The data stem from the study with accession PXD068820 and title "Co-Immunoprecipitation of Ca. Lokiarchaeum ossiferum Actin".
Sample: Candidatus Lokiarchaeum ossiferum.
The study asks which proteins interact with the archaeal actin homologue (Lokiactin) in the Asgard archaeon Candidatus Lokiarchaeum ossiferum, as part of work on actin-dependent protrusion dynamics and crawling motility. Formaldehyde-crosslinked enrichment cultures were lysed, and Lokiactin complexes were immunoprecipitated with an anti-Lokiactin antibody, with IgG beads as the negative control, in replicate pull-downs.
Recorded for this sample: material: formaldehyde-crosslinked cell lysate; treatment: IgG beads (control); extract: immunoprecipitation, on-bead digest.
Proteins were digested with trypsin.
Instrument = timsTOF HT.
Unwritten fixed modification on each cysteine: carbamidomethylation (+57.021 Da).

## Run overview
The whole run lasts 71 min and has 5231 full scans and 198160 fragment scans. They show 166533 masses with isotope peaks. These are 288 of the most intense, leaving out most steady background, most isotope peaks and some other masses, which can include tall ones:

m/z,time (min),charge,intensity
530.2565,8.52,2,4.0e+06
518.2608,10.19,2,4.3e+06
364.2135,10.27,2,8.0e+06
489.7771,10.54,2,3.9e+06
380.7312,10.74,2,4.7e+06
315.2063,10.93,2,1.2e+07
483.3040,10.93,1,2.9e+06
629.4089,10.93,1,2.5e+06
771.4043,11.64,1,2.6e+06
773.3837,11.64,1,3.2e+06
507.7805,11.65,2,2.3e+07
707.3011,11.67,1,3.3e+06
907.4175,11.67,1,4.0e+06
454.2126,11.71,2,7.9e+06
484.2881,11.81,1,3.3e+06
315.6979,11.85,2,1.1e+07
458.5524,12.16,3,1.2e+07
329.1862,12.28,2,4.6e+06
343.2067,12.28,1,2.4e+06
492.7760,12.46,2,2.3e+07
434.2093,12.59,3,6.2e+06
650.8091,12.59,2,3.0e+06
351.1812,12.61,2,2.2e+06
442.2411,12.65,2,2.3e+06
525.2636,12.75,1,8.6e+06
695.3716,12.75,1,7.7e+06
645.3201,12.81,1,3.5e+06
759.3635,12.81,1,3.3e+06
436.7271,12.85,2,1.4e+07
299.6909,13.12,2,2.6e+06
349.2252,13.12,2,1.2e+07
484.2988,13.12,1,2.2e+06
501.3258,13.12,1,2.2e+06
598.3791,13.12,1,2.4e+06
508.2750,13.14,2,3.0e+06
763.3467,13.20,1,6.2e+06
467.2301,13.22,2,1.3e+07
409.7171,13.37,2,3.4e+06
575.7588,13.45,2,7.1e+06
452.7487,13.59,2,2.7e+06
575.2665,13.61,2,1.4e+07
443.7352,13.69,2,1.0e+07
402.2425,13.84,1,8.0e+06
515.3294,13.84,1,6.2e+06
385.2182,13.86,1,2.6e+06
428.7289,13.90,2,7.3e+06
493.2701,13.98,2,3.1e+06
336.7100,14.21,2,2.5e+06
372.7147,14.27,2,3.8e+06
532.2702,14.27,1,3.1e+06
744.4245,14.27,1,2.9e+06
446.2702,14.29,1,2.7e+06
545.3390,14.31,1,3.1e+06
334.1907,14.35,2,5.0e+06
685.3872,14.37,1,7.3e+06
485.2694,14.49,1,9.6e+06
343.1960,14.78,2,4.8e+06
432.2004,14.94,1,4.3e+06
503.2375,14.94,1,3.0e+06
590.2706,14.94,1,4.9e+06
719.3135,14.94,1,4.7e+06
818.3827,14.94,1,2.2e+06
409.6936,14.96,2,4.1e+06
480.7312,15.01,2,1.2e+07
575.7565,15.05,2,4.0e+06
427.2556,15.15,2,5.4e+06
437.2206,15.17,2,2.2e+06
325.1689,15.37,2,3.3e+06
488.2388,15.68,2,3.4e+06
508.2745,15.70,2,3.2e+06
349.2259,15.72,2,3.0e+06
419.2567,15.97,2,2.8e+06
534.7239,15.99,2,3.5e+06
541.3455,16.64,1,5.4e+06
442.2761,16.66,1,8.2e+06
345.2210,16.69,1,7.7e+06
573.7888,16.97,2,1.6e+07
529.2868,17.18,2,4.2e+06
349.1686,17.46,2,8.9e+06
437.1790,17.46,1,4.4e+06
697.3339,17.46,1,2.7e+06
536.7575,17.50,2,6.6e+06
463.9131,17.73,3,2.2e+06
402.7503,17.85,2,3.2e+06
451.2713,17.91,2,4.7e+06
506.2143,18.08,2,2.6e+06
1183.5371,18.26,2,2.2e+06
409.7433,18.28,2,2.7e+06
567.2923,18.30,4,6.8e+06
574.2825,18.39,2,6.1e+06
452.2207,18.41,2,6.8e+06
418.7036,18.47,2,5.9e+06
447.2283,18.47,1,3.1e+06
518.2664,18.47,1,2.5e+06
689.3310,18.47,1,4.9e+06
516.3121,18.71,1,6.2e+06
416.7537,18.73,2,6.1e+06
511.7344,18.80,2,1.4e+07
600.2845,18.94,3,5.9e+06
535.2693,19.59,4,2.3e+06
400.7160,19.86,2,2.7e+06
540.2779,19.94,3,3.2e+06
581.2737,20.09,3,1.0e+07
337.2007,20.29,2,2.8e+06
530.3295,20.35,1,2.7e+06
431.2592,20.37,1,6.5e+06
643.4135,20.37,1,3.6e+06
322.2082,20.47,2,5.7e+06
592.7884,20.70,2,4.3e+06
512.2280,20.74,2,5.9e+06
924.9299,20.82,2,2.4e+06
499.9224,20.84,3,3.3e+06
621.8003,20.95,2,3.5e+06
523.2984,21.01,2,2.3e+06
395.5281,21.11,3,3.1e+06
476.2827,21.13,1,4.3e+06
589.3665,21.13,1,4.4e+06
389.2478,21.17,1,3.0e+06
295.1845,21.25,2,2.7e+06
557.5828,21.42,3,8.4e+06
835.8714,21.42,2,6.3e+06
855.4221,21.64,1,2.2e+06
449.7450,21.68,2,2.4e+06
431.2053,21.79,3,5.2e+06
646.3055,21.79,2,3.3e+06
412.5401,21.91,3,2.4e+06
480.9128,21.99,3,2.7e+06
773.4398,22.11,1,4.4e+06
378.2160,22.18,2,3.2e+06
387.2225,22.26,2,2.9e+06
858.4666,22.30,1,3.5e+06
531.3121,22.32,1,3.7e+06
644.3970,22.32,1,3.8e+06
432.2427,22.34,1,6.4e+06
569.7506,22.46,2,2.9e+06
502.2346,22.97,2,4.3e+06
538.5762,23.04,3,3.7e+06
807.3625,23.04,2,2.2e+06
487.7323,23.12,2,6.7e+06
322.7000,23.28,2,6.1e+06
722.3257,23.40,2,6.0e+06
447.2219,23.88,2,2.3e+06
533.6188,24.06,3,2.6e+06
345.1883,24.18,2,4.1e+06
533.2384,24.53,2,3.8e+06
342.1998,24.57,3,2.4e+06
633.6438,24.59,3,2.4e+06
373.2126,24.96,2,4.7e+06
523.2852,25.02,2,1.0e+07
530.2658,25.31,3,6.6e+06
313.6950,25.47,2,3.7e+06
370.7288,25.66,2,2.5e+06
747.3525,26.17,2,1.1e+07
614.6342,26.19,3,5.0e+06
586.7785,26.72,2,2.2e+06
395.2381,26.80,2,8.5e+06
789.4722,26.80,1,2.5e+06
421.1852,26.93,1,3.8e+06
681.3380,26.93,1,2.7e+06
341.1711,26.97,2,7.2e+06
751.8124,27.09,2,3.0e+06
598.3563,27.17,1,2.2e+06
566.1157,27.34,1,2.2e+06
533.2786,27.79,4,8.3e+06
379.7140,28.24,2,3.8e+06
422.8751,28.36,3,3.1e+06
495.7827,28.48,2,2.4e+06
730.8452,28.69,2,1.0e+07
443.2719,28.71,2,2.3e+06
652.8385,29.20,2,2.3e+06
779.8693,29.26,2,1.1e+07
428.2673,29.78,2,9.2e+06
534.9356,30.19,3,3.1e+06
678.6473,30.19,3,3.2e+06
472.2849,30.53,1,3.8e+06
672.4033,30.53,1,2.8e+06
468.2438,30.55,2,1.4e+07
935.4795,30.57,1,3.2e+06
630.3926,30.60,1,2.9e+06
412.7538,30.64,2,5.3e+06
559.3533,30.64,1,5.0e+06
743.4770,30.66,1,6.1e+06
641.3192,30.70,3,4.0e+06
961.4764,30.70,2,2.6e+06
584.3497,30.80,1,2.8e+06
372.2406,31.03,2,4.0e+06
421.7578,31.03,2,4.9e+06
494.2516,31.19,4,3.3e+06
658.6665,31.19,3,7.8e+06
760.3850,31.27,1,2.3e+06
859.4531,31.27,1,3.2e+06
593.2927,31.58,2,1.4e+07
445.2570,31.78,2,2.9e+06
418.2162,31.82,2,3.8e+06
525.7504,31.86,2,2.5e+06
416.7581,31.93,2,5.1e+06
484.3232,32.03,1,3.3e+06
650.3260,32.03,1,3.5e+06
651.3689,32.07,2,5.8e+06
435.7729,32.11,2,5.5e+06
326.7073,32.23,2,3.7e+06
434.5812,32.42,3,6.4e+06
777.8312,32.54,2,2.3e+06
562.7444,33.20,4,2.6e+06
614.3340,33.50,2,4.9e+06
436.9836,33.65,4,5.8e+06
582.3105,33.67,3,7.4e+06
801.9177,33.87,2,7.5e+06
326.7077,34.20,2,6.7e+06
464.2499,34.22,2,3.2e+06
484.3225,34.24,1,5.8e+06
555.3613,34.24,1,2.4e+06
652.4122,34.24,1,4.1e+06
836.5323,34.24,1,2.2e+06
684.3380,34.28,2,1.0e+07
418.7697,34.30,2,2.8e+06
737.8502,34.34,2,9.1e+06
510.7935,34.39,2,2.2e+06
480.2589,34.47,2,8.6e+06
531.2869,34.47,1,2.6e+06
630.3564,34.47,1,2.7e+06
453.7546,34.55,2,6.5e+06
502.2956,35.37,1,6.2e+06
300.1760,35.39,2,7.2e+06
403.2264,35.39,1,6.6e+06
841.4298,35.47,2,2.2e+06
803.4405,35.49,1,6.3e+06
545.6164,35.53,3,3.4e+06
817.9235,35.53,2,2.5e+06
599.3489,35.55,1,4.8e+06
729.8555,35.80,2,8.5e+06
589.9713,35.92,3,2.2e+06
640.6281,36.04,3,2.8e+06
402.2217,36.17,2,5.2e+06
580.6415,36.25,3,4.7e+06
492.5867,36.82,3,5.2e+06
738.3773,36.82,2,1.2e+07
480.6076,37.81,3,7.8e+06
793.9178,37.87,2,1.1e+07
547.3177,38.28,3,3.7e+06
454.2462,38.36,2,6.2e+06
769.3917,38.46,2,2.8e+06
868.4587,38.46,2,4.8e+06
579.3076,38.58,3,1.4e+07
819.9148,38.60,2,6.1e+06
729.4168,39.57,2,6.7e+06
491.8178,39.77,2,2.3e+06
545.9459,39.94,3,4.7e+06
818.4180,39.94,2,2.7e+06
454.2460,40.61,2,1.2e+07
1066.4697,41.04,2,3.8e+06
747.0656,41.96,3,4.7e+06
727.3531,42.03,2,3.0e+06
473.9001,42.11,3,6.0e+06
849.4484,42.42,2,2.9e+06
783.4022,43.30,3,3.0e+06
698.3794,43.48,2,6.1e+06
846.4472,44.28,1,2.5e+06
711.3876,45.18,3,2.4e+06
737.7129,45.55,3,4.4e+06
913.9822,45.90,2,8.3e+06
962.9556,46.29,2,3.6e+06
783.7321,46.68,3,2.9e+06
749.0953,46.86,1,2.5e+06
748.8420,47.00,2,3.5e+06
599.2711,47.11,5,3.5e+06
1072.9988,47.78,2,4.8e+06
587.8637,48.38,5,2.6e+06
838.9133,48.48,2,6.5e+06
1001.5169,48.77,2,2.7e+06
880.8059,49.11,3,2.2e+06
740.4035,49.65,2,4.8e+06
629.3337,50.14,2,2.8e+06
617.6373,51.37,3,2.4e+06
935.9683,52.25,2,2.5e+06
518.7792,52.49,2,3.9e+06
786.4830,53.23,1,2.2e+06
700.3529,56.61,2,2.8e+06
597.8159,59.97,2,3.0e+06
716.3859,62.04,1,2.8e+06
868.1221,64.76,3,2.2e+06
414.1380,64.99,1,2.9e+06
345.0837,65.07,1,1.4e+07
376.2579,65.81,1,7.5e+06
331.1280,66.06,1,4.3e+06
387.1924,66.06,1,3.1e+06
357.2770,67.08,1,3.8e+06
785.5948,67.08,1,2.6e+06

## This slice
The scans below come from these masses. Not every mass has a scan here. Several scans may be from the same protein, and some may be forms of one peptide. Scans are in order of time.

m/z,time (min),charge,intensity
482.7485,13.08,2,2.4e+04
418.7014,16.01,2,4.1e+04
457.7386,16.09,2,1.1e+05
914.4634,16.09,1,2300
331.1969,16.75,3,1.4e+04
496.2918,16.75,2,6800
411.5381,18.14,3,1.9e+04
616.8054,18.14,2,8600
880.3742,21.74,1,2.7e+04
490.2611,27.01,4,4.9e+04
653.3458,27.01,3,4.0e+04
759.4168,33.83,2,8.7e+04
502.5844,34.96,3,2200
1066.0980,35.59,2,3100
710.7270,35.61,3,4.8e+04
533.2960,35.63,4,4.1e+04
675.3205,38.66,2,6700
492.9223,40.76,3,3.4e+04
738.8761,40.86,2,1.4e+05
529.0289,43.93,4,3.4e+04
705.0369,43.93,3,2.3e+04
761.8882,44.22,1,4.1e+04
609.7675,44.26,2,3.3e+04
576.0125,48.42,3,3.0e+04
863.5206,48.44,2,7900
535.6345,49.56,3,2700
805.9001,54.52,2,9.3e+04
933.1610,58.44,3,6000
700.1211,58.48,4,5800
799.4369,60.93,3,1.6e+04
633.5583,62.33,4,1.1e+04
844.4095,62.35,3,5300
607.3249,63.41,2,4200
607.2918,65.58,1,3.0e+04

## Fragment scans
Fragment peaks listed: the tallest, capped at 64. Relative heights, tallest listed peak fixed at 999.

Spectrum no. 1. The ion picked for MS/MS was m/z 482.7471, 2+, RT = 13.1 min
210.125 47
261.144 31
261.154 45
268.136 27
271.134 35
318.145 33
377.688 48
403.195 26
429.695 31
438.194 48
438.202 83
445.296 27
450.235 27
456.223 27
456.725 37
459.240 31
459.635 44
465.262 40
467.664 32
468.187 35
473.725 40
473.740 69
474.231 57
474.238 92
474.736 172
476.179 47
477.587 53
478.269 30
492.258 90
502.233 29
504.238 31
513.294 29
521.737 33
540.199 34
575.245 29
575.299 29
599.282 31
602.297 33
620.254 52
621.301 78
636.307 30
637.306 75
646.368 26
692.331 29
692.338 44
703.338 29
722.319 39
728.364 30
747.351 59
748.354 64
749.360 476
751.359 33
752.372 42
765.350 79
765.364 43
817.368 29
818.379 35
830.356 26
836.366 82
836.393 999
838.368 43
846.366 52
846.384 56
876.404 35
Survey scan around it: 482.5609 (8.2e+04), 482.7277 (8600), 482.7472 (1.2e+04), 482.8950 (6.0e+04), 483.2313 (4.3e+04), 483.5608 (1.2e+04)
Putative peptide: KSGAEMVSR
Confidence: almost certain, 99%
From: Archaeal histone A (NEF87_003109, A0ABY6HTI7)
Peak identities: 318.145 (internal MVS); 473.740 (prec-H2O++); 474.231 (prec-NH3++); 492.258 (y4+); 621.301 (y5+); 692.338 (y6+); 703.338 (b7+); 749.360 (y7+); 818.379 (y8-H2O+); 836.393 (y8+)

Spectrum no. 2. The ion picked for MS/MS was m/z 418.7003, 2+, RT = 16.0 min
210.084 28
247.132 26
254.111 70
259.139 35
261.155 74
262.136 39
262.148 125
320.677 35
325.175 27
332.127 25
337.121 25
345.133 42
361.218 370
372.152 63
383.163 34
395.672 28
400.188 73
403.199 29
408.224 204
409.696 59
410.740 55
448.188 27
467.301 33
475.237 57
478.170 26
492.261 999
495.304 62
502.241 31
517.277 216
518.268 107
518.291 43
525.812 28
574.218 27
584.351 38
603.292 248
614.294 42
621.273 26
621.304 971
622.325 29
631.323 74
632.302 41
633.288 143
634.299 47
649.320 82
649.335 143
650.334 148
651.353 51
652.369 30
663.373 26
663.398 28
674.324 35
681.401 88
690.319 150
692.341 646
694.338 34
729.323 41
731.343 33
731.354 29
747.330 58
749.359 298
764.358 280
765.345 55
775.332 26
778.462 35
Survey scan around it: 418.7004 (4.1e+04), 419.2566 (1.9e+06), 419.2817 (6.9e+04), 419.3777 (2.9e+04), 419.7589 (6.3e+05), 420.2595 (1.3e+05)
Against scan 1, the neutral mass is about 128.09 Da lighter. Recurring here: scan 1's y4+, y5+, y6+ and y7+.
Putative peptide: SGAEMVSR
Confidence: almost certain, 99%
From: Archaeal histone A (NEF87_003109, A0ABY6HTI7)
Peak identities: 262.148 (y2+); 332.127 (internal AEM); 361.218 (y3+); 409.696 (prec-H2O++); 475.237 (y4-NH3+); 492.261 (y4+); 603.292 (y5-H2O+); 621.304 (y5+); 674.324 (y6-H2O+); 692.341 (y6+); 731.354 (y7-H2O+); 749.359 (y7+)

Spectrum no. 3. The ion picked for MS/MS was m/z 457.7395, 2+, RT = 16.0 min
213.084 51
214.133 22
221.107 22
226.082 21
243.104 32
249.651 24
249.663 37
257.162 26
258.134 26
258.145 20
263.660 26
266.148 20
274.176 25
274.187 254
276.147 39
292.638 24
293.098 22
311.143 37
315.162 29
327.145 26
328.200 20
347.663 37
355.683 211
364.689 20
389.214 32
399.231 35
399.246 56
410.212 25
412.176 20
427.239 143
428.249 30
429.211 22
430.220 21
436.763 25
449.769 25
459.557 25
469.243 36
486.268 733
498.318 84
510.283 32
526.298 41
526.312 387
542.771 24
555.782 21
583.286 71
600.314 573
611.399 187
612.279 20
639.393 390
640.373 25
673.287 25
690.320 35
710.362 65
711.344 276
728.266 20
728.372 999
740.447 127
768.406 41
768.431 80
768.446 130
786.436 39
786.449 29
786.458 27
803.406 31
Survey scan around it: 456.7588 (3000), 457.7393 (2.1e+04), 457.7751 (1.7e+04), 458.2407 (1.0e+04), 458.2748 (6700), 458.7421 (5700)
Putative peptide: SVQNPDVR
Confidence: almost certain, 99%
From: ATP citrate synthase (NEF87_000072, A0ABY6HJT3)
Peak identities: 257.162 (y2-NH3+); 274.187 (y2+); 315.162 (b3+); 355.683 (y6-H2O++); 364.689 (y6++); 389.214 (y3+); 412.176 (b4-NH3+); 429.211 (b4+); 469.243 (y4-NH3+); 486.268 (y4+); 583.286 (y5-NH3+); 600.314 (y5+); 710.362 (y6-H2O+); 711.344 (y6-NH3+); 728.372 (y6+)

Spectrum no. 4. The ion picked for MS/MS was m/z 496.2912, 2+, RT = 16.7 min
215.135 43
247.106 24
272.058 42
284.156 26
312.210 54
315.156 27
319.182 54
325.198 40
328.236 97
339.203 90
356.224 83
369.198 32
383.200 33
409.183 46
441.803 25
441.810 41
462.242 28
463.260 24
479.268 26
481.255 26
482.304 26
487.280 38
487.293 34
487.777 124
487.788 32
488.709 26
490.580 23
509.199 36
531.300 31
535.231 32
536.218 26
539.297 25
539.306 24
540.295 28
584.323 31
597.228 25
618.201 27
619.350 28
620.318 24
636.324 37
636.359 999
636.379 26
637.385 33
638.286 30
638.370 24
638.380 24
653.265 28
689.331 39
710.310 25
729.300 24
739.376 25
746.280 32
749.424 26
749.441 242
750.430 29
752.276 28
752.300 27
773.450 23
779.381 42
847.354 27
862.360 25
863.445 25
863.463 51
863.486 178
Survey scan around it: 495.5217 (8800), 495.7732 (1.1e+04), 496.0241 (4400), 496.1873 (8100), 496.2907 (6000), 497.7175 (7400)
Putative peptide: KNIPGIGHR
Confidence: almost certain, 99%
From: ATP citrate synthase (NEF87_000072, A0ABY6HJT3)
Peak identities: 328.236 (a3+); 339.203 (b3-NH3+); 356.224 (b3+); 369.198 (y3+); 487.293 (prec-H2O++); 487.777 (prec-NH3++); 539.306 (y5+); 636.359 (y6+); 749.441 (y7+); 863.486 (y8+)

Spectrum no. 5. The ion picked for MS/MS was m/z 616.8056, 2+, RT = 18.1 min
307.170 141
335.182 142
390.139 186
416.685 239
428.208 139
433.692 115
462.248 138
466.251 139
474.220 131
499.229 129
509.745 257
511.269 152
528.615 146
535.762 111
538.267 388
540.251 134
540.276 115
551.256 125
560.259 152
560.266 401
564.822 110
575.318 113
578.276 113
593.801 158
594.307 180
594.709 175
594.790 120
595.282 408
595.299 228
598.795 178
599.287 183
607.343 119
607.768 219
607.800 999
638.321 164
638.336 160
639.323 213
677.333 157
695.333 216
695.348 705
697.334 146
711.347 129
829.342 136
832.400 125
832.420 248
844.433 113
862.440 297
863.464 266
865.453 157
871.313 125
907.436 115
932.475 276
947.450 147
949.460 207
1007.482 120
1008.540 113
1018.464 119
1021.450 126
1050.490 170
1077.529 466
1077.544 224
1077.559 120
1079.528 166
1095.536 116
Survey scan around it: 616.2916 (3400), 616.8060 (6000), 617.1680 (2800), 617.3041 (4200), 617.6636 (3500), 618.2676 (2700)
Putative peptide: LTADHGPAVSGAH
Confidence: almost certain, 99%
From: ATP citrate synthase (NEF87_000072, A0ABY6HJT3)
Peak identities: 474.220 (y10++); 509.745 (y11++); 538.267 (b5+); 551.256 (y12-H2O++); 560.266 (y12++); 595.282 (b6+); 607.800 (prec-H2O++); 638.321 (y7+); 677.333 (y8-H2O+); 695.348 (y8+); 832.400 (y9+); 844.433 (b9-H2O+); 862.440 (b9+); 947.450 (y10+); 949.460 (b10+); 1018.464 (y11+); 1077.529 (b12+)

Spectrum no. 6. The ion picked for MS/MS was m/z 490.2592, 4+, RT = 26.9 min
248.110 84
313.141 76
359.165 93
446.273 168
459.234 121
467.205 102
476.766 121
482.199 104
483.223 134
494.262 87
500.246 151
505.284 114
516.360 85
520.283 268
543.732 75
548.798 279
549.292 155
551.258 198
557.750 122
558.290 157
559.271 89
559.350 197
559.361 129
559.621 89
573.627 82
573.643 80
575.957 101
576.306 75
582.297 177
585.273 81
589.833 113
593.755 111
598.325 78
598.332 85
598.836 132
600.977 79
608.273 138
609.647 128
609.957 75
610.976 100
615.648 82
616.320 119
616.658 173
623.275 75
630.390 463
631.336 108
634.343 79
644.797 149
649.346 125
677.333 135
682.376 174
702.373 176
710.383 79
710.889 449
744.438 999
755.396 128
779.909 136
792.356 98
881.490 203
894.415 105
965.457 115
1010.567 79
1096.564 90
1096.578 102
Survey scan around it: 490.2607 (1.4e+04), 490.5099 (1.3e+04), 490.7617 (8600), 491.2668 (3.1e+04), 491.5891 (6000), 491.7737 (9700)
Putative peptide: LTADHGPAVSGAHNAIVTAR
Confidence: almost certain, 99%
From: ATP citrate synthase (NEF87_000072, A0ABY6HJT3)
Peak identities: 446.273 (y4+); 476.766 (y9++); 505.284 (y10++); 548.798 (y11++); 558.290 (y17+++); 559.361 (y5+); 598.332 (y12++); 615.648 (y19+++); 630.390 (y6+); 682.376 (y14++); 702.373 (y15-NH3++); 710.889 (y15++); 744.438 (y7+); 881.490 (y8+); 1096.578 (y11+)

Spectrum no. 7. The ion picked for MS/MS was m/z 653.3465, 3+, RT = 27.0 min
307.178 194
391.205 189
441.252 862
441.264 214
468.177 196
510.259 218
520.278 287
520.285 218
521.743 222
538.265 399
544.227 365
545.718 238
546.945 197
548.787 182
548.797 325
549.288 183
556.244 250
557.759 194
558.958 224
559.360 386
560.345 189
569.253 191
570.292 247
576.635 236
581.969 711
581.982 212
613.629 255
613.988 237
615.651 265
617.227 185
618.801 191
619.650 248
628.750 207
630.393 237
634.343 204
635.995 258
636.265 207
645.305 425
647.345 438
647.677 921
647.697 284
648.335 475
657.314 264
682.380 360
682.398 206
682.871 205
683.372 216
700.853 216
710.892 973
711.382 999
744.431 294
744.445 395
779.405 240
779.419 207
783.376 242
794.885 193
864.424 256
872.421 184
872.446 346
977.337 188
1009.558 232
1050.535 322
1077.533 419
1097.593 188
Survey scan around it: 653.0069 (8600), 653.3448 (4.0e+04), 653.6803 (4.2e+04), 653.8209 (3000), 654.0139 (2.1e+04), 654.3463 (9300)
The same neutral mass as scan 6, at another charge and at about the same time. Recurring here: that scan's y5+, y6+, y7+, y11++, y14++, y15++ and y19+++.
Putative peptide: LTADHGPAVSGAHNAIVTAR
Confidence: almost certain, 99%
From: ATP citrate synthase (NEF87_000072, A0ABY6HJT3)
Peak identities: 441.252 (y8++); 538.265 (b5+); 548.797 (y11++); 559.360 (y5+); 581.969 (y18+++); 615.651 (y19+++); 630.393 (y6+); 647.345 (prec-H2O+++); 647.677 (prec-NH3+++); 682.380 (y14++); 710.892 (y15++); 744.431 (y7+); 779.419 (y16++); 872.446 (y18++); 1009.558 (y10+); 1077.533 (b12+)

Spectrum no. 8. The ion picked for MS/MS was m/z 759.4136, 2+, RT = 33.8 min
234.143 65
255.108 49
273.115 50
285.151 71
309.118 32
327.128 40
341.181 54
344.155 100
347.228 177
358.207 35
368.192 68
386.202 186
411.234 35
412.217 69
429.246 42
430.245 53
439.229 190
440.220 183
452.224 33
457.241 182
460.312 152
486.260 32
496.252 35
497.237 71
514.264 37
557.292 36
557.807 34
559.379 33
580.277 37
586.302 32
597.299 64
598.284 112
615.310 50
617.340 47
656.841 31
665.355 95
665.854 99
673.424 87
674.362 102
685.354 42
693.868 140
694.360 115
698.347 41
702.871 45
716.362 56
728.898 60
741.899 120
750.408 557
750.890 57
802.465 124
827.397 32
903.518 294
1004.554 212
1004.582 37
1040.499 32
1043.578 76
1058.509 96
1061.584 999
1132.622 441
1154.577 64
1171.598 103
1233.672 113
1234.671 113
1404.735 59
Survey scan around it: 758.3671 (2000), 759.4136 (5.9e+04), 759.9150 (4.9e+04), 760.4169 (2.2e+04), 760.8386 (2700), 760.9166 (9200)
Putative peptide: IGNTAGTTENVILSK
Confidence: almost certain, 99%
From: ATP citrate synthase (NEF87_000072, A0ABY6HJT3)
Peak identities: 234.143 (y2+); 285.151 (b3+); 344.155 (internal GNTA); 347.228 (y3+); 358.207 (a4+); 368.192 (b4-H2O+); 386.202 (b4+); 429.246 (a5+); 439.229 (b5-H2O+); 440.220 (b5-NH3+); 457.241 (b5+); 460.312 (y4+); 496.252 (b6-H2O+); 497.237 (b6-NH3+); 514.264 (b6+); 557.807 (y11-H2O++); 559.379 (y5+); 597.299 (b7-H2O+); 598.284 (b7-NH3+); 615.310 (b7+); 617.340 (y12++); 665.355 (y13-H2O++); 665.854 (y13-NH3++); 673.424 (y6+); 674.362 (y13++); 693.868 (y14-H2O++); 694.360 (y14-NH3++); 698.347 (b8-H2O+); 702.871 (y14++); 716.362 (b8+); 750.408 (prec-H2O++); 750.890 (prec-NH3++); 802.465 (y7+); 827.397 (b9-H2O+); 903.518 (y8+); 1004.554 (y9+); 1040.499 (b11-H2O+); 1043.578 (y10-H2O+); 1058.509 (b11+); 1061.584 (y10+); 1132.622 (y11+); 1154.577 (b12-NH3+); 1171.598 (b12+); 1233.672 (y12+); 1234.671 (y12+ M+1); 1404.735 (y14+)

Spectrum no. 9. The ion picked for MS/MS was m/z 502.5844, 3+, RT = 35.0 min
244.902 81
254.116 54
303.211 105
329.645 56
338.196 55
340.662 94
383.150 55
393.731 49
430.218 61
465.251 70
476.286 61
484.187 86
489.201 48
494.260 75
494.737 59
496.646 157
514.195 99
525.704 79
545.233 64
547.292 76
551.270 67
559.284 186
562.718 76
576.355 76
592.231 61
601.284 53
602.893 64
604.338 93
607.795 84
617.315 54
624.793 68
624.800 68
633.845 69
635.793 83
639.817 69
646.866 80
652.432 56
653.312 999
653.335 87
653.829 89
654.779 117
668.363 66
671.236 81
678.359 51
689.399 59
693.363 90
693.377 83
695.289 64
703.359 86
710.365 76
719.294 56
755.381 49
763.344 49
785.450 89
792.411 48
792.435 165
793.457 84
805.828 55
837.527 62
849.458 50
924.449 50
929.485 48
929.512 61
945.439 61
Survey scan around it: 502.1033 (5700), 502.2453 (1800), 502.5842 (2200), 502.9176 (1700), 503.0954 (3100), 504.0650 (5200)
Putative peptide: SIGMMGHVFDQKR
Confidence: almost certain, 99%
From: ATP citrate synthase (NEF87_000072, A0ABY6HJT3)
Peak identities: 303.211 (y2+); 465.251 (y7++); 559.284 (y9++); 624.800 (y10++); 653.312 (y11++); 693.363 (y5+); 792.435 (y6+); 929.485 (y7+)

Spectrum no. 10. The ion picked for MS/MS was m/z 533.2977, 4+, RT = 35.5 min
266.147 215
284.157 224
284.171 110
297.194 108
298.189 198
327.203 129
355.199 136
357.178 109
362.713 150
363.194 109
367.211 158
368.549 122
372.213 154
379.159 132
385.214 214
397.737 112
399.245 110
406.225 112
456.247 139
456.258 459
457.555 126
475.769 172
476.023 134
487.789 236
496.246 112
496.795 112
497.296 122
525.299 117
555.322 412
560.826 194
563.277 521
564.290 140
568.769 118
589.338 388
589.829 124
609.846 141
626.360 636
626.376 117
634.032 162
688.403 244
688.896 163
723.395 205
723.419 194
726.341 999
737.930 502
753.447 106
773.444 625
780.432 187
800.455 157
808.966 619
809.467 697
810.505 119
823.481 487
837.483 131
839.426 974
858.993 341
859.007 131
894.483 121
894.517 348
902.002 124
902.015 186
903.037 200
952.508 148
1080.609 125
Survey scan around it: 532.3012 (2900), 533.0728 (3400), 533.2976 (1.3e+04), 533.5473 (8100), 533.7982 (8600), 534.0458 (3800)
Putative peptide: ETPSVAAVIRPTQGPAVATHK
Confidence: almost certain, 99%
From: ATP citrate synthase (NEF87_000072, A0ABY6HJT3)
Peak identities: 284.171 (y2+); 355.199 (internal PSVA); 367.211 (y3-H2O+); 385.214 (y3+); 456.258 (y4+); 496.246 (b5-H2O+); 525.299 (internal PSVAAV); 555.322 (y5+); 626.360 (y6+); 634.032 (y19+++); 688.403 (y13++); 723.419 (y7+); 737.930 (y14++); 773.444 (y15++); 780.432 (y8+); 800.455 (y16-NH3++); 808.966 (y16++); 809.467 (y16++ M+1); 902.015 (y18++)

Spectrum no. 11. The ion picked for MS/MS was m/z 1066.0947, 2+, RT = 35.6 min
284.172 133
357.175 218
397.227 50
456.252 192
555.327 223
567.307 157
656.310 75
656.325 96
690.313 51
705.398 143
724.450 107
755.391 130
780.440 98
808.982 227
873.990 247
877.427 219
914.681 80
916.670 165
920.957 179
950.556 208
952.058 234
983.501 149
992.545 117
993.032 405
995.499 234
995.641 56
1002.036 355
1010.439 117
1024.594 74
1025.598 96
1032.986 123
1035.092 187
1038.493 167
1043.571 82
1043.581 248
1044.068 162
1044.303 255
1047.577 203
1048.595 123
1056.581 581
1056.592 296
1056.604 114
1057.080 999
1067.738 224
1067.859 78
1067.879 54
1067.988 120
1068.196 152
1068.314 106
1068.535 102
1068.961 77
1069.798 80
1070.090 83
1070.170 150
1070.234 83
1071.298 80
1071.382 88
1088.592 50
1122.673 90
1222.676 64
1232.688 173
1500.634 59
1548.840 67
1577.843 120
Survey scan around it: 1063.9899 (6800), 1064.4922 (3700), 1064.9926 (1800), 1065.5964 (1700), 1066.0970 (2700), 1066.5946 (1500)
Putative peptide: ETPSVAAVIRPTQGPAVATHK at M+1
Confidence: almost certain, 99%
From: ATP citrate synthase (NEF87_000072, A0ABY6HJT3)
Peak identities: 284.172 (y2+); 456.252 (y4+); 555.327 (y5+); 656.325 (b7+); 705.398 (y7-H2O+); 755.391 (b8+); 780.440 (y8+); 950.556 (y19++); 992.545 (b20++); 1024.594 (b10+); 1025.598 (b10+ M+1); 1056.581 (prec-H2O++); 1057.080 (prec-NH3++); 1088.592 (y11-H2O+); 1222.676 (b12+)

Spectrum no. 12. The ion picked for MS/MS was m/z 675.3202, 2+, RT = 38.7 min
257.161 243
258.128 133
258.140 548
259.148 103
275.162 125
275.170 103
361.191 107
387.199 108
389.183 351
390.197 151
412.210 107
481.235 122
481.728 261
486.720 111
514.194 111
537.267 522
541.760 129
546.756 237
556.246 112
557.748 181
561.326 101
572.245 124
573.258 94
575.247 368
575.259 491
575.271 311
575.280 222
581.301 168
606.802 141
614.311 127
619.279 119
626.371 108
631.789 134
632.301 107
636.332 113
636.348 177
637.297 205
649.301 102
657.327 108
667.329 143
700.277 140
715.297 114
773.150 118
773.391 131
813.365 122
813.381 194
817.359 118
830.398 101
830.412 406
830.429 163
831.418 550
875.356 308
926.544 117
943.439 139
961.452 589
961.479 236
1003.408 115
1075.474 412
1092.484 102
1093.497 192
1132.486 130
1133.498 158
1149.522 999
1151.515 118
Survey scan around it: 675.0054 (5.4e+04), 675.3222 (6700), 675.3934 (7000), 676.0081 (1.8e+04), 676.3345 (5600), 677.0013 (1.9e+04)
Relative to scan 9, the neutral mass is about 156.11 Da lighter. Moved by the same mass, divided by the ion's charge: that scan's y5+ to 537.267 (y4+ here), y6+ to 636.332 (y5+ here), y7+ to 773.391 (y6+ here), y7++ to 387.199 (y6++ here), y9++ to 481.235 (y8++ here).
Putative peptide: SIGMMGHVFDQK
Confidence: almost certain, 99%
From: ATP citrate synthase (NEF87_000072, A0ABY6HJT3)
Peak identities: 257.161 (y2-H2O+); 258.140 (b3+); 275.170 (y2+); 361.191 (a4+); 387.199 (y6++); 389.183 (b4+); 390.197 (y3+); 481.235 (y8++); 537.267 (y4+); 546.756 (y9++); 575.259 (y10++); 636.332 (y5+); 773.391 (y6+); 813.381 (b8+); 830.412 (y7+); 943.439 (y8-H2O+); 961.452 (y8+); 1075.474 (b10+); 1092.484 (y9+); 1132.486 (y10-NH3+); 1133.498 (y10-NH3+ M+1); 1149.522 (y10+)

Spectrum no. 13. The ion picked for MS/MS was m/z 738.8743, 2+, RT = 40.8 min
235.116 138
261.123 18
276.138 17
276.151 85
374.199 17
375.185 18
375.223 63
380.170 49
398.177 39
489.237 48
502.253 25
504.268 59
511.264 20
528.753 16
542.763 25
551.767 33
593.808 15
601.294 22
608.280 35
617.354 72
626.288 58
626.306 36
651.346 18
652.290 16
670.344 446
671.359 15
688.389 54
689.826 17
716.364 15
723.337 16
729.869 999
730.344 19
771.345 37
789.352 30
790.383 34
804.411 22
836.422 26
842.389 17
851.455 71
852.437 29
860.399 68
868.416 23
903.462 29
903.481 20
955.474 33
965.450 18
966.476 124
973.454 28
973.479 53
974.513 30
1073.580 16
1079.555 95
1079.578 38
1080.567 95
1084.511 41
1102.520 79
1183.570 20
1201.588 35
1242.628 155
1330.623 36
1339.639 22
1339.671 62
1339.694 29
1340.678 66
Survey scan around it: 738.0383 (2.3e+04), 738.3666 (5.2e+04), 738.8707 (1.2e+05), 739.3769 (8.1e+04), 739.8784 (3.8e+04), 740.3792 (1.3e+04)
Putative peptide: HPYLDYALEVEK
Confidence: almost certain, 99%
From: ATP citrate synthase (NEF87_000072, A0ABY6HJT3)
Peak identities: 235.116 (b2+); 261.123 (internal PY); 276.151 (y2+); 375.223 (y3+); 380.170 (b3-H2O+); 398.177 (b3+); 489.237 (internal PYLD); 504.268 (y4+); 511.264 (b4+); 542.763 (b9-H2O++); 551.767 (b9++); 601.294 (b10++); 608.280 (b5-H2O+); 617.354 (y5+); 626.288 (b5+); 670.344 (y11++); 671.359 (y6-NH3+); 688.389 (y6+); 723.337 (internal PYLDYA); 729.869 (prec-H2O++); 771.345 (b6-H2O+); 789.352 (b6+); 842.389 (b7-H2O+); 851.455 (y7+); 860.399 (b7+); 955.474 (b8-H2O+); 966.476 (y8+); 973.479 (b8+); 1079.555 (y9+); 1080.567 (y9+ M+1); 1084.511 (b9-H2O+); 1102.520 (b9+); 1183.570 (b10-H2O+); 1201.588 (b10+); 1242.628 (y10+); 1330.623 (b11+); 1339.671 (y11+); 1340.678 (y11+ M+1)

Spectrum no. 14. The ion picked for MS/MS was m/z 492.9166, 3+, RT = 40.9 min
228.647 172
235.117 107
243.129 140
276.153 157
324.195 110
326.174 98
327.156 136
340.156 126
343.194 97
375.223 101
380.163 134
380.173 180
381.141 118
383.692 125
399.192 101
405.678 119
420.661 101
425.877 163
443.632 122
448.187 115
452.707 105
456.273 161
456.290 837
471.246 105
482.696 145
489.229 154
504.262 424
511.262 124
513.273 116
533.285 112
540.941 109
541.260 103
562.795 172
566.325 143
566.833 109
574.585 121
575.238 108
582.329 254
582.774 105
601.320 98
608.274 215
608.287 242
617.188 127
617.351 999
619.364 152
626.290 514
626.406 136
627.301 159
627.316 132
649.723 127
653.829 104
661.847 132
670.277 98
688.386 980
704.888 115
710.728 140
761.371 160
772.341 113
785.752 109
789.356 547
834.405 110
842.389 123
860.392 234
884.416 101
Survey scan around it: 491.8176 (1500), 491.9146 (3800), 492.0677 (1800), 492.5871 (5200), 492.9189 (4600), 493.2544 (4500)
The same neutral mass as scan 13, at another charge and at about the same time. The peaks in common include scan 13's b5+, b6+, b7+, y2+, y3+, y4+, y5+ and y6+.
Putative peptide: HPYLDYALEVEK
Confidence: almost certain, 99%
From: ATP citrate synthase (NEF87_000072, A0ABY6HJT3)
Peak identities: 235.117 (b2+); 276.153 (y2+); 375.223 (y3+); 380.173 (b3-H2O+); 471.246 (internal LEVE); 489.229 (internal PYLD); 504.262 (y4+); 511.262 (b4+); 608.287 (b5-H2O+); 617.351 (y5+); 626.290 (b5+); 688.386 (y6+); 789.356 (b6+); 842.389 (b7-H2O+); 860.392 (b7+)

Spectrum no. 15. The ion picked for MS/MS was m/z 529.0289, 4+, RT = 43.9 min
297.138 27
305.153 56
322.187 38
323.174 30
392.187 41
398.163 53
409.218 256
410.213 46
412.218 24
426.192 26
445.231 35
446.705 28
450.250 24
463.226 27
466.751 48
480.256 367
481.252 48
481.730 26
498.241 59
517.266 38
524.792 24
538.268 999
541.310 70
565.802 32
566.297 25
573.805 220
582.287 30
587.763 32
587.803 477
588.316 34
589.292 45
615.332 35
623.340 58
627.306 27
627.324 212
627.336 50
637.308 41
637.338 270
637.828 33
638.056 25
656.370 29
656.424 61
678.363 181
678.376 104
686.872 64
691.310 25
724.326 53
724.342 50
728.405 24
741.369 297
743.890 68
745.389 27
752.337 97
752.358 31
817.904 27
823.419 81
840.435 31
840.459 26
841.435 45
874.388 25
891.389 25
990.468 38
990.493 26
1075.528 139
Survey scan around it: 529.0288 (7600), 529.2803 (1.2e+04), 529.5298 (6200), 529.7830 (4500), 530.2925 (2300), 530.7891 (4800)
Putative peptide: LAAERHPNADVVVNFASFR
Confidence: almost certain, 99%
From: ATP citrate synthase (NEF87_000072, A0ABY6HJT3)
Peak identities: 322.187 (y2+); 392.187 (y3-NH3+); 409.218 (y3+); 445.231 (b8++); 463.226 (y4-NH3+); 480.256 (y4+); 538.268 (b10++); 541.310 (b5+); 587.803 (b11++); 627.324 (y5+); 637.338 (b12++); 678.363 (b6+); 686.872 (b13++); 724.342 (y6-NH3+); 741.369 (y6+); 743.890 (b14++); 823.419 (y7-NH3+); 840.435 (y7+); 1075.528 (b10+)

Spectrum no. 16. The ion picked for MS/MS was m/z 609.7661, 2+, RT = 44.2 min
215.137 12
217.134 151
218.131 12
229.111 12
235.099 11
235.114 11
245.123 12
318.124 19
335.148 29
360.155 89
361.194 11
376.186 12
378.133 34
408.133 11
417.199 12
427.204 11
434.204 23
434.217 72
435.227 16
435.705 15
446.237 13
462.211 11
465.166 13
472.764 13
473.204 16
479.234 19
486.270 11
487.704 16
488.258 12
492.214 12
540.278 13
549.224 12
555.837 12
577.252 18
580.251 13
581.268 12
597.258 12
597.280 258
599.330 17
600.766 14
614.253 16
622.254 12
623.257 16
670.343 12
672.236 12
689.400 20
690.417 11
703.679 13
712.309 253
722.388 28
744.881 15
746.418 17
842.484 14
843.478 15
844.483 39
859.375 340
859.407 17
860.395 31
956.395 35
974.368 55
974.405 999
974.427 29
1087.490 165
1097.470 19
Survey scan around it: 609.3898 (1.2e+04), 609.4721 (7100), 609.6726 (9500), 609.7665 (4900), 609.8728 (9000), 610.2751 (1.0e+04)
Putative peptide: MIDFDYVCR
Confidence: almost certain, 99%
From: ATP citrate synthase (NEF87_000072, A0ABY6HJT3)
Peak identities: 217.134 (a2+); 318.124 (y2-NH3+); 335.148 (y2+); 360.155 (b3+); 376.186 (internal IDF); 434.217 (y3+); 487.704 (y7++); 580.251 (y4-NH3+); 597.280 (y4+); 600.766 (prec-H2O++); 622.254 (b5+); 712.309 (y5+); 859.375 (y6+); 956.395 (y7-H2O+); 974.405 (y7+); 1087.490 (y8+)

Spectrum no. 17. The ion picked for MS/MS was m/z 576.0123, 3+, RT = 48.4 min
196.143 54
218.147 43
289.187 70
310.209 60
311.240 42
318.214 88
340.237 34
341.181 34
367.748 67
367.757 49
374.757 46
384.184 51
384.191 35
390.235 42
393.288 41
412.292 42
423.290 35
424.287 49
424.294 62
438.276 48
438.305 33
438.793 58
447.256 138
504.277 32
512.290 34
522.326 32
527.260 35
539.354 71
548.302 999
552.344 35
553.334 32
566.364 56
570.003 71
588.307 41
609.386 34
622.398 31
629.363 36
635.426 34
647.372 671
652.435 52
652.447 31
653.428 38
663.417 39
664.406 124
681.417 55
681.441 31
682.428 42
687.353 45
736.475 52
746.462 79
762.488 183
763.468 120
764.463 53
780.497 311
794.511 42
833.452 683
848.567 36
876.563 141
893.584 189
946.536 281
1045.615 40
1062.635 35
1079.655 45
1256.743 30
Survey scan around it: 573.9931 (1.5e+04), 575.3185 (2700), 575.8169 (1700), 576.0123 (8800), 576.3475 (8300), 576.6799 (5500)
Putative peptide: QITKPLVIWVTGTAAK
Confidence: almost certain, 99%
From: ATP citrate synthase (NEF87_000072, A0ABY6HJT3)
Peak identities: 218.147 (y2+); 289.187 (y3+); 390.235 (y4+); 438.305 (internal KPLV); 447.256 (y5+); 548.302 (y6+); 570.003 (prec-H2O+++); 629.363 (y7-H2O+); 647.372 (y7+); 663.417 (b6-H2O+); 664.406 (b6-NH3+); 762.488 (b7-H2O+); 763.468 (b7-NH3+); 780.497 (b7+); 833.452 (y8+); 876.563 (b8-NH3+); 893.584 (b8+); 946.536 (y9+); 1045.615 (y10+); 1062.635 (b9-NH3+); 1079.655 (b9+)

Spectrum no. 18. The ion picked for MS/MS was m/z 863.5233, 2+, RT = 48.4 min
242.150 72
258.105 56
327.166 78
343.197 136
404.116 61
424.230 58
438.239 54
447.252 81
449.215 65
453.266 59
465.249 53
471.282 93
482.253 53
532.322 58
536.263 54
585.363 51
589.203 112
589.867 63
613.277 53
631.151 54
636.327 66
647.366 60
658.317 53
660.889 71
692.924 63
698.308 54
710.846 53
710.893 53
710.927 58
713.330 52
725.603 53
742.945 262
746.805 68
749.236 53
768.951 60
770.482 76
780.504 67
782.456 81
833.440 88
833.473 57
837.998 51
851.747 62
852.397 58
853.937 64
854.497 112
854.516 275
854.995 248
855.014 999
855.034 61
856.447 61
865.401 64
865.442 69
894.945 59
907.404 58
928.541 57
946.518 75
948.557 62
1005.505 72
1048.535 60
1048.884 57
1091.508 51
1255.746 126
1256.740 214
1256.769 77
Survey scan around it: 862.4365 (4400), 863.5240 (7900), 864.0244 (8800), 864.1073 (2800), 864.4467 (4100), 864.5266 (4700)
Same neutral mass as scan 17, in a different charge state and at about the same time. Shared peaks include scan 17's b7+, y5+, y7+, y8+ and y9+.
Putative peptide: QITKPLVIWVTGTAAK
Confidence: almost certain, 99%
From: ATP citrate synthase (NEF87_000072, A0ABY6HJT3)
Peak identities: 242.150 (b2+); 343.197 (b3+); 447.252 (y5+); 589.867 (b10++); 647.366 (y7+); 710.927 (b13-NH3++); 742.945 (y14++); 780.504 (b7+); 833.440 (y8+); 854.516 (prec-H2O++); 854.995 (prec-NH3++); 928.541 (y9-H2O+); 946.518 (y9+); 1255.746 (y12+)

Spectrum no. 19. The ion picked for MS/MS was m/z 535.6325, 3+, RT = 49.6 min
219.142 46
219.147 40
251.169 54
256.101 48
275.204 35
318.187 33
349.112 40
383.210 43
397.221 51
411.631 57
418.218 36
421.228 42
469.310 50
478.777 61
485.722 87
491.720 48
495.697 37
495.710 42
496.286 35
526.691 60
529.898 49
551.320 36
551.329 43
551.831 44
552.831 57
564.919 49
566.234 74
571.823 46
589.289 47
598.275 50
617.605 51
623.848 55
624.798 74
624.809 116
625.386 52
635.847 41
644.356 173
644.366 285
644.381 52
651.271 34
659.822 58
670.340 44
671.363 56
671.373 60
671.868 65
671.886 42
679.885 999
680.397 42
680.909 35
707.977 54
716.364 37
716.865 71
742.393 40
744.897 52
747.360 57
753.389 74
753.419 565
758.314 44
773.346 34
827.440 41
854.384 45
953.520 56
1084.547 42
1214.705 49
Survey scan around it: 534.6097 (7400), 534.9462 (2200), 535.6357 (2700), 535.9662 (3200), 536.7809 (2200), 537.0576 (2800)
Putative peptide: VFAWSPIRELMKK
Confidence: highly likely, 90%
From: Archaeal histone A (NEF87_003109, A0ABY6HTI7)
Peak identities: 219.147 (a2+); 275.204 (y2+); 318.187 (b3+); 496.286 (internal PIRE); 551.329 (y9++); 551.831 (y9++ M+1); 635.847 (y10-NH3++); 644.366 (y10++); 670.340 (b6-H2O+); 671.373 (y11-NH3++); 679.885 (y11++); 744.897 (y12-NH3++); 753.419 (y12++)

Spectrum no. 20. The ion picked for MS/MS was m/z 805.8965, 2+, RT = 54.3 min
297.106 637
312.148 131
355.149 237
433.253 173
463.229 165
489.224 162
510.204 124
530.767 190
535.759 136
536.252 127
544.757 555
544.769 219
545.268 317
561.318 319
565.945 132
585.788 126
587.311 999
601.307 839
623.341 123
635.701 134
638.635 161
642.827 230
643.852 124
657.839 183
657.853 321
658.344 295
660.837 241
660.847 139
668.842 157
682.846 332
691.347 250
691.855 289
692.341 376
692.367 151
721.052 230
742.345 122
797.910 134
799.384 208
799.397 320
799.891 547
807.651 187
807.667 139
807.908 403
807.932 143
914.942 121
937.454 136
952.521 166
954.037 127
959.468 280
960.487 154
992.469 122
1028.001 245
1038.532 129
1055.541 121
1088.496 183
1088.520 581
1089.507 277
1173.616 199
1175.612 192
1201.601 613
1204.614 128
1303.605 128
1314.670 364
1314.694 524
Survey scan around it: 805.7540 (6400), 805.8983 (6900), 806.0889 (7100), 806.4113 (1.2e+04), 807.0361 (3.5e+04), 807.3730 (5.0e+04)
Putative peptide: LYRQPWDEILYD
Confidence: almost certain, 99%
From: ATP citrate synthase (NEF87_000072, A0ABY6HJT3)
Peak identities: 297.106 (y2+); 433.253 (b3+); 535.759 (b8-H2O++); 536.252 (b8-NH3++); 544.757 (b8++); 561.318 (b4+); 601.307 (b9++); 657.839 (b10++); 959.468 (b7+); 1088.520 (b8+); 1201.601 (b9+); 1314.694 (b10+)

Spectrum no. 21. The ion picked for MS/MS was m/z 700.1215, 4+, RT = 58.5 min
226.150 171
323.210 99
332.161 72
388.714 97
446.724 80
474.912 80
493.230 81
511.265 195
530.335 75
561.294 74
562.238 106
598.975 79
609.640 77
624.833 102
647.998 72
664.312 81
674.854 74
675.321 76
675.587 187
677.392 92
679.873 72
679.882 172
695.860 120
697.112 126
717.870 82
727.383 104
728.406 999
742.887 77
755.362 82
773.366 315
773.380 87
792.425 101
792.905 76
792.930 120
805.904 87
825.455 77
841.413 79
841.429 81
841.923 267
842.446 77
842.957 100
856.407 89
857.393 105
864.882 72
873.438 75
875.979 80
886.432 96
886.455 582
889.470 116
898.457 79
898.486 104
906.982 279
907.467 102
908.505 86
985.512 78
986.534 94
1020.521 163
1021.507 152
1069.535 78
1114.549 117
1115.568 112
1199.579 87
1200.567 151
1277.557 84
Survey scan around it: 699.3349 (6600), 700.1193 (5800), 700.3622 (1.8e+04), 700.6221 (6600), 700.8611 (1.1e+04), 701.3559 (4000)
Putative peptide: SEGKIEEIVEVEPPKIPMDFAQALK
Confidence: highly likely, 90%
From: ATP citrate synthase (NEF87_000072, A0ABY6HJT3)
Peak identities: 323.210 (internal PPK); 530.335 (y5+); 677.392 (y6+); 679.882 (y12++); 695.860 (prec-NH3++++); 728.406 (y13++); 755.362 (b7-H2O+); 773.366 (b7+); 792.425 (y7+); 792.930 (y14++); 842.446 (y15++); 886.455 (b8+); 889.470 (b16++); 898.457 (y16-NH3++); 906.982 (y16++); 985.512 (b9+); 1020.521 (y9+); 1114.549 (b10+)

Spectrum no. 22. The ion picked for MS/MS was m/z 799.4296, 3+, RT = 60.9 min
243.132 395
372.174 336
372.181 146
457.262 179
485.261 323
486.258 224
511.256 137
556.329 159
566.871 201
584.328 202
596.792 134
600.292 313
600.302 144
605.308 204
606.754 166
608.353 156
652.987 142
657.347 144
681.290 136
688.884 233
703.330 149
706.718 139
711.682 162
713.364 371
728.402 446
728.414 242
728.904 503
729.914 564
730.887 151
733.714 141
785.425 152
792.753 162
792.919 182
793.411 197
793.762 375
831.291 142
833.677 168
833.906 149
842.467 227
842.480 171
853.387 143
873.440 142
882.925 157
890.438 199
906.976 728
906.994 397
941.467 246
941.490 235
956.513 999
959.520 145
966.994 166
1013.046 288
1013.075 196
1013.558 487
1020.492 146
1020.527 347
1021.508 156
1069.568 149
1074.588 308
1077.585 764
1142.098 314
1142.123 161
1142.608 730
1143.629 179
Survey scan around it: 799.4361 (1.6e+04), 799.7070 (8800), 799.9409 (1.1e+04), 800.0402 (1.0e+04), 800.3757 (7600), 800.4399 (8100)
Relative to scan 21, this peptide measures about 401.19 Da lighter. Recurring here: scan 21's y9+, y13++, y14++ and y16++. Shifted by that mass, divided by the ion's charge: that scan's b7+ to 372.174 (b3+ here), b8+ to 485.261 (b4+ here), b9+ to 584.328 (b5+ here), b10+ to 713.364 (b6+ here), b16++ to 688.884 (b12++ here).
Putative peptide: IEEIVEVEPPKIPMDFAQALK
Confidence: highly likely, 90%
From: ATP citrate synthase (NEF87_000072, A0ABY6HJT3)
Peak identities: 243.132 (b2+); 372.174 (b3+); 457.262 (a4+); 485.261 (b4+); 556.329 (a5+); 584.328 (b5+); 688.884 (b12++); 713.364 (b6+); 728.402 (y13++); 728.414 (b13-H2O++); 728.904 (b13-NH3++); 792.919 (y14++); 793.762 (prec-NH3+++); 842.467 (y15++); 906.976 (y16++); 941.490 (b8+); 956.513 (y17++); 1013.046 (y18++); 1020.527 (y9+); 1077.585 (y19++); 1142.098 (y20++); 1142.608 (y20++ M+1)

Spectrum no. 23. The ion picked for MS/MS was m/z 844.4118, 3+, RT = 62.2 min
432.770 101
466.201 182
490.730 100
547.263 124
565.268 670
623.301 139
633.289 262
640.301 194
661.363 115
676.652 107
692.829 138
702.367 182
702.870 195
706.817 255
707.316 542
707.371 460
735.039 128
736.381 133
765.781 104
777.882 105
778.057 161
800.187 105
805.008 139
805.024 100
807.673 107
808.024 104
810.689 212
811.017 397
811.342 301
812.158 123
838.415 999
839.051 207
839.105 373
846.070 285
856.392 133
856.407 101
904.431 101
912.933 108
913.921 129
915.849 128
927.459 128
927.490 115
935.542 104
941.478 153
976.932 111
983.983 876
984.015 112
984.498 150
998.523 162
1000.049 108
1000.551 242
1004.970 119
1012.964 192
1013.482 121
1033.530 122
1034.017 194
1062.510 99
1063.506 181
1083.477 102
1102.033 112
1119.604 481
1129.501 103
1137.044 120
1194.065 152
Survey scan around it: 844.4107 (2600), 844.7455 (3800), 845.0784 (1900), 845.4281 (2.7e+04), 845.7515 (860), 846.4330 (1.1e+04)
Putative peptide: EAGAHVPSTYDHFGELIAEVFNK
Confidence: almost certain, 99%
From: ATP citrate synthase (NEF87_000072, A0ABY6HJT3)
Peak identities: 466.201 (b5+); 547.263 (b6-H2O+); 565.268 (b6+); 633.289 (b12++); 702.367 (y12++); 702.870 (y12++ M+1); 706.817 (b13++); 707.371 (y6+); 838.415 (prec-H2O+++); 856.392 (b16++); 912.933 (b17++); 983.983 (y17++); 1012.964 (b19++); 1013.482 (b10+); 1033.530 (y18++); 1062.510 (b20++); 1102.033 (y19++); 1119.604 (y10+)

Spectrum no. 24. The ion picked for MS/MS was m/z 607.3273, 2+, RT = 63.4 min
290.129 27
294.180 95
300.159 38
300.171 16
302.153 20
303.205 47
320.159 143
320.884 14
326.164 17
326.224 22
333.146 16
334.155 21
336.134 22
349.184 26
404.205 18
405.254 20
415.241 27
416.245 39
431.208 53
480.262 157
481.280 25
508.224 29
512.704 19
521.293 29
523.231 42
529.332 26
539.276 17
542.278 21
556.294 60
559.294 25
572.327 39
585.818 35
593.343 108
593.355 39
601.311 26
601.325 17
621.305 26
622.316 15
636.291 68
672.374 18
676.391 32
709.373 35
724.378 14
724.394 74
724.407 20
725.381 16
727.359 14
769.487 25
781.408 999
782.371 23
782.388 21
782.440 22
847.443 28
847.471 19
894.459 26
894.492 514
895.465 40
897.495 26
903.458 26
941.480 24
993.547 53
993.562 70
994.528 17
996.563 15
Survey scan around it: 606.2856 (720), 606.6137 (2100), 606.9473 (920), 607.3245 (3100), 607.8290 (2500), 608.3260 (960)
Putative peptide: GYVIGMLWFK
Confidence: almost certain, 99%
From: ATP citrate synthase (NEF87_000072, A0ABY6HJT3)
Peak identities: 294.180 (y2+); 300.171 (internal LW); 302.153 (b3-H2O+); 320.159 (b3+); 334.155 (internal WF); 415.241 (b4-H2O+); 431.208 (internal MLW); 480.262 (y3+); 593.343 (y4+); 621.305 (b6+); 724.378 (y5+); 781.408 (y6+); 894.492 (y7+); 993.562 (y8+)

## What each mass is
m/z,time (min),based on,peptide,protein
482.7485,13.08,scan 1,KSGAEMVSR,Archaeal histone A (A0ABY6HTI7)
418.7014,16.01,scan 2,SGAEMVSR,Archaeal histone A (A0ABY6HTI7)
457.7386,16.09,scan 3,SVQNPDVR,ATP citrate synthase (A0ABY6HJT3)
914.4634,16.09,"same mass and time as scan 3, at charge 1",SVQNPDVR,ATP citrate synthase (A0ABY6HJT3)
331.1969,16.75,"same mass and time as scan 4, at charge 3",KNIPGIGHR,ATP citrate synthase (A0ABY6HJT3)
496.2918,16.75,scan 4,KNIPGIGHR,ATP citrate synthase (A0ABY6HJT3)
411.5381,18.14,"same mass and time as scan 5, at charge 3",LTADHGPAVSGAH,ATP citrate synthase (A0ABY6HJT3)
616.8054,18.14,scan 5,LTADHGPAVSGAH,ATP citrate synthase (A0ABY6HJT3)
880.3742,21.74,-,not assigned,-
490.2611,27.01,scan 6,LTADHGPAVSGAHNAIVTAR,ATP citrate synthase (A0ABY6HJT3)
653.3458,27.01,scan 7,LTADHGPAVSGAHNAIVTAR,ATP citrate synthase (A0ABY6HJT3)
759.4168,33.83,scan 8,IGNTAGTTENVILSK,ATP citrate synthase (A0ABY6HJT3)
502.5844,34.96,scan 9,SIGMMGHVFDQKR,ATP citrate synthase (A0ABY6HJT3)
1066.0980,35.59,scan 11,ETPSVAAVIRPTQGPAVATHK at M+1,ATP citrate synthase (A0ABY6HJT3)
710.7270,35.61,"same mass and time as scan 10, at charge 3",ETPSVAAVIRPTQGPAVATHK,ATP citrate synthase (A0ABY6HJT3)
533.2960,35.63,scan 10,ETPSVAAVIRPTQGPAVATHK,ATP citrate synthase (A0ABY6HJT3)
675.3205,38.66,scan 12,SIGMMGHVFDQK,ATP citrate synthase (A0ABY6HJT3)
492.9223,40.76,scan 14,HPYLDYALEVEK,ATP citrate synthase (A0ABY6HJT3)
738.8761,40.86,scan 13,HPYLDYALEVEK,ATP citrate synthase (A0ABY6HJT3)
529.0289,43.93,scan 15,LAAERHPNADVVVNFASFR,ATP citrate synthase (A0ABY6HJT3)
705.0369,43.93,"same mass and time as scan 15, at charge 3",LAAERHPNADVVVNFASFR,ATP citrate synthase (A0ABY6HJT3)
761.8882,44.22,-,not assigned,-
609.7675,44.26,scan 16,MIDFDYVCR,ATP citrate synthase (A0ABY6HJT3)
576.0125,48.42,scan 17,QITKPLVIWVTGTAAK,ATP citrate synthase (A0ABY6HJT3)
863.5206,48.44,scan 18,QITKPLVIWVTGTAAK,ATP citrate synthase (A0ABY6HJT3)
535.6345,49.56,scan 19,VFAWSPIRELMKK,Archaeal histone A (A0ABY6HTI7)
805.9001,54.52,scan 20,LYRQPWDEILYD,ATP citrate synthase (A0ABY6HJT3)
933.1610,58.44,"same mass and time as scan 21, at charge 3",SEGKIEEIVEVEPPKIPMDFAQALK,ATP citrate synthase (A0ABY6HJT3)
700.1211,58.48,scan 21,SEGKIEEIVEVEPPKIPMDFAQALK,ATP citrate synthase (A0ABY6HJT3)
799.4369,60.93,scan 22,IEEIVEVEPPKIPMDFAQALK,ATP citrate synthase (A0ABY6HJT3)
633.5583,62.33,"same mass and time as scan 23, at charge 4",EAGAHVPSTYDHFGELIAEVFNK,ATP citrate synthase (A0ABY6HJT3)
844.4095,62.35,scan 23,EAGAHVPSTYDHFGELIAEVFNK,ATP citrate synthase (A0ABY6HJT3)
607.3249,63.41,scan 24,GYVIGMLWFK,ATP citrate synthase (A0ABY6HJT3)
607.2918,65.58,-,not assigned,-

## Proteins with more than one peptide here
- Scans 1, 2 and 19: 3 peptides of Archaeal histone A (NEF87_003109, A0ABY6HTI7). These scans cover residues 3-23 of its 69 residues.
- Scans 3, 4, 5, 6, 7, 8, 9, 10, 11, 12, 13, 14, 15, 16, 17, 18, 20, 21, 22, 23 and 24: 17 peptides of ATP citrate synthase (NEF87_000072, A0ABY6HJT3). These scans cover residues 26-34, 36-56, 74-92, 152-166, 251-266, 297-319, 322-346, 386-395, 412-431, 485-493, 496-503, 518-529, 582-594 and 599-610 of its 610 residues.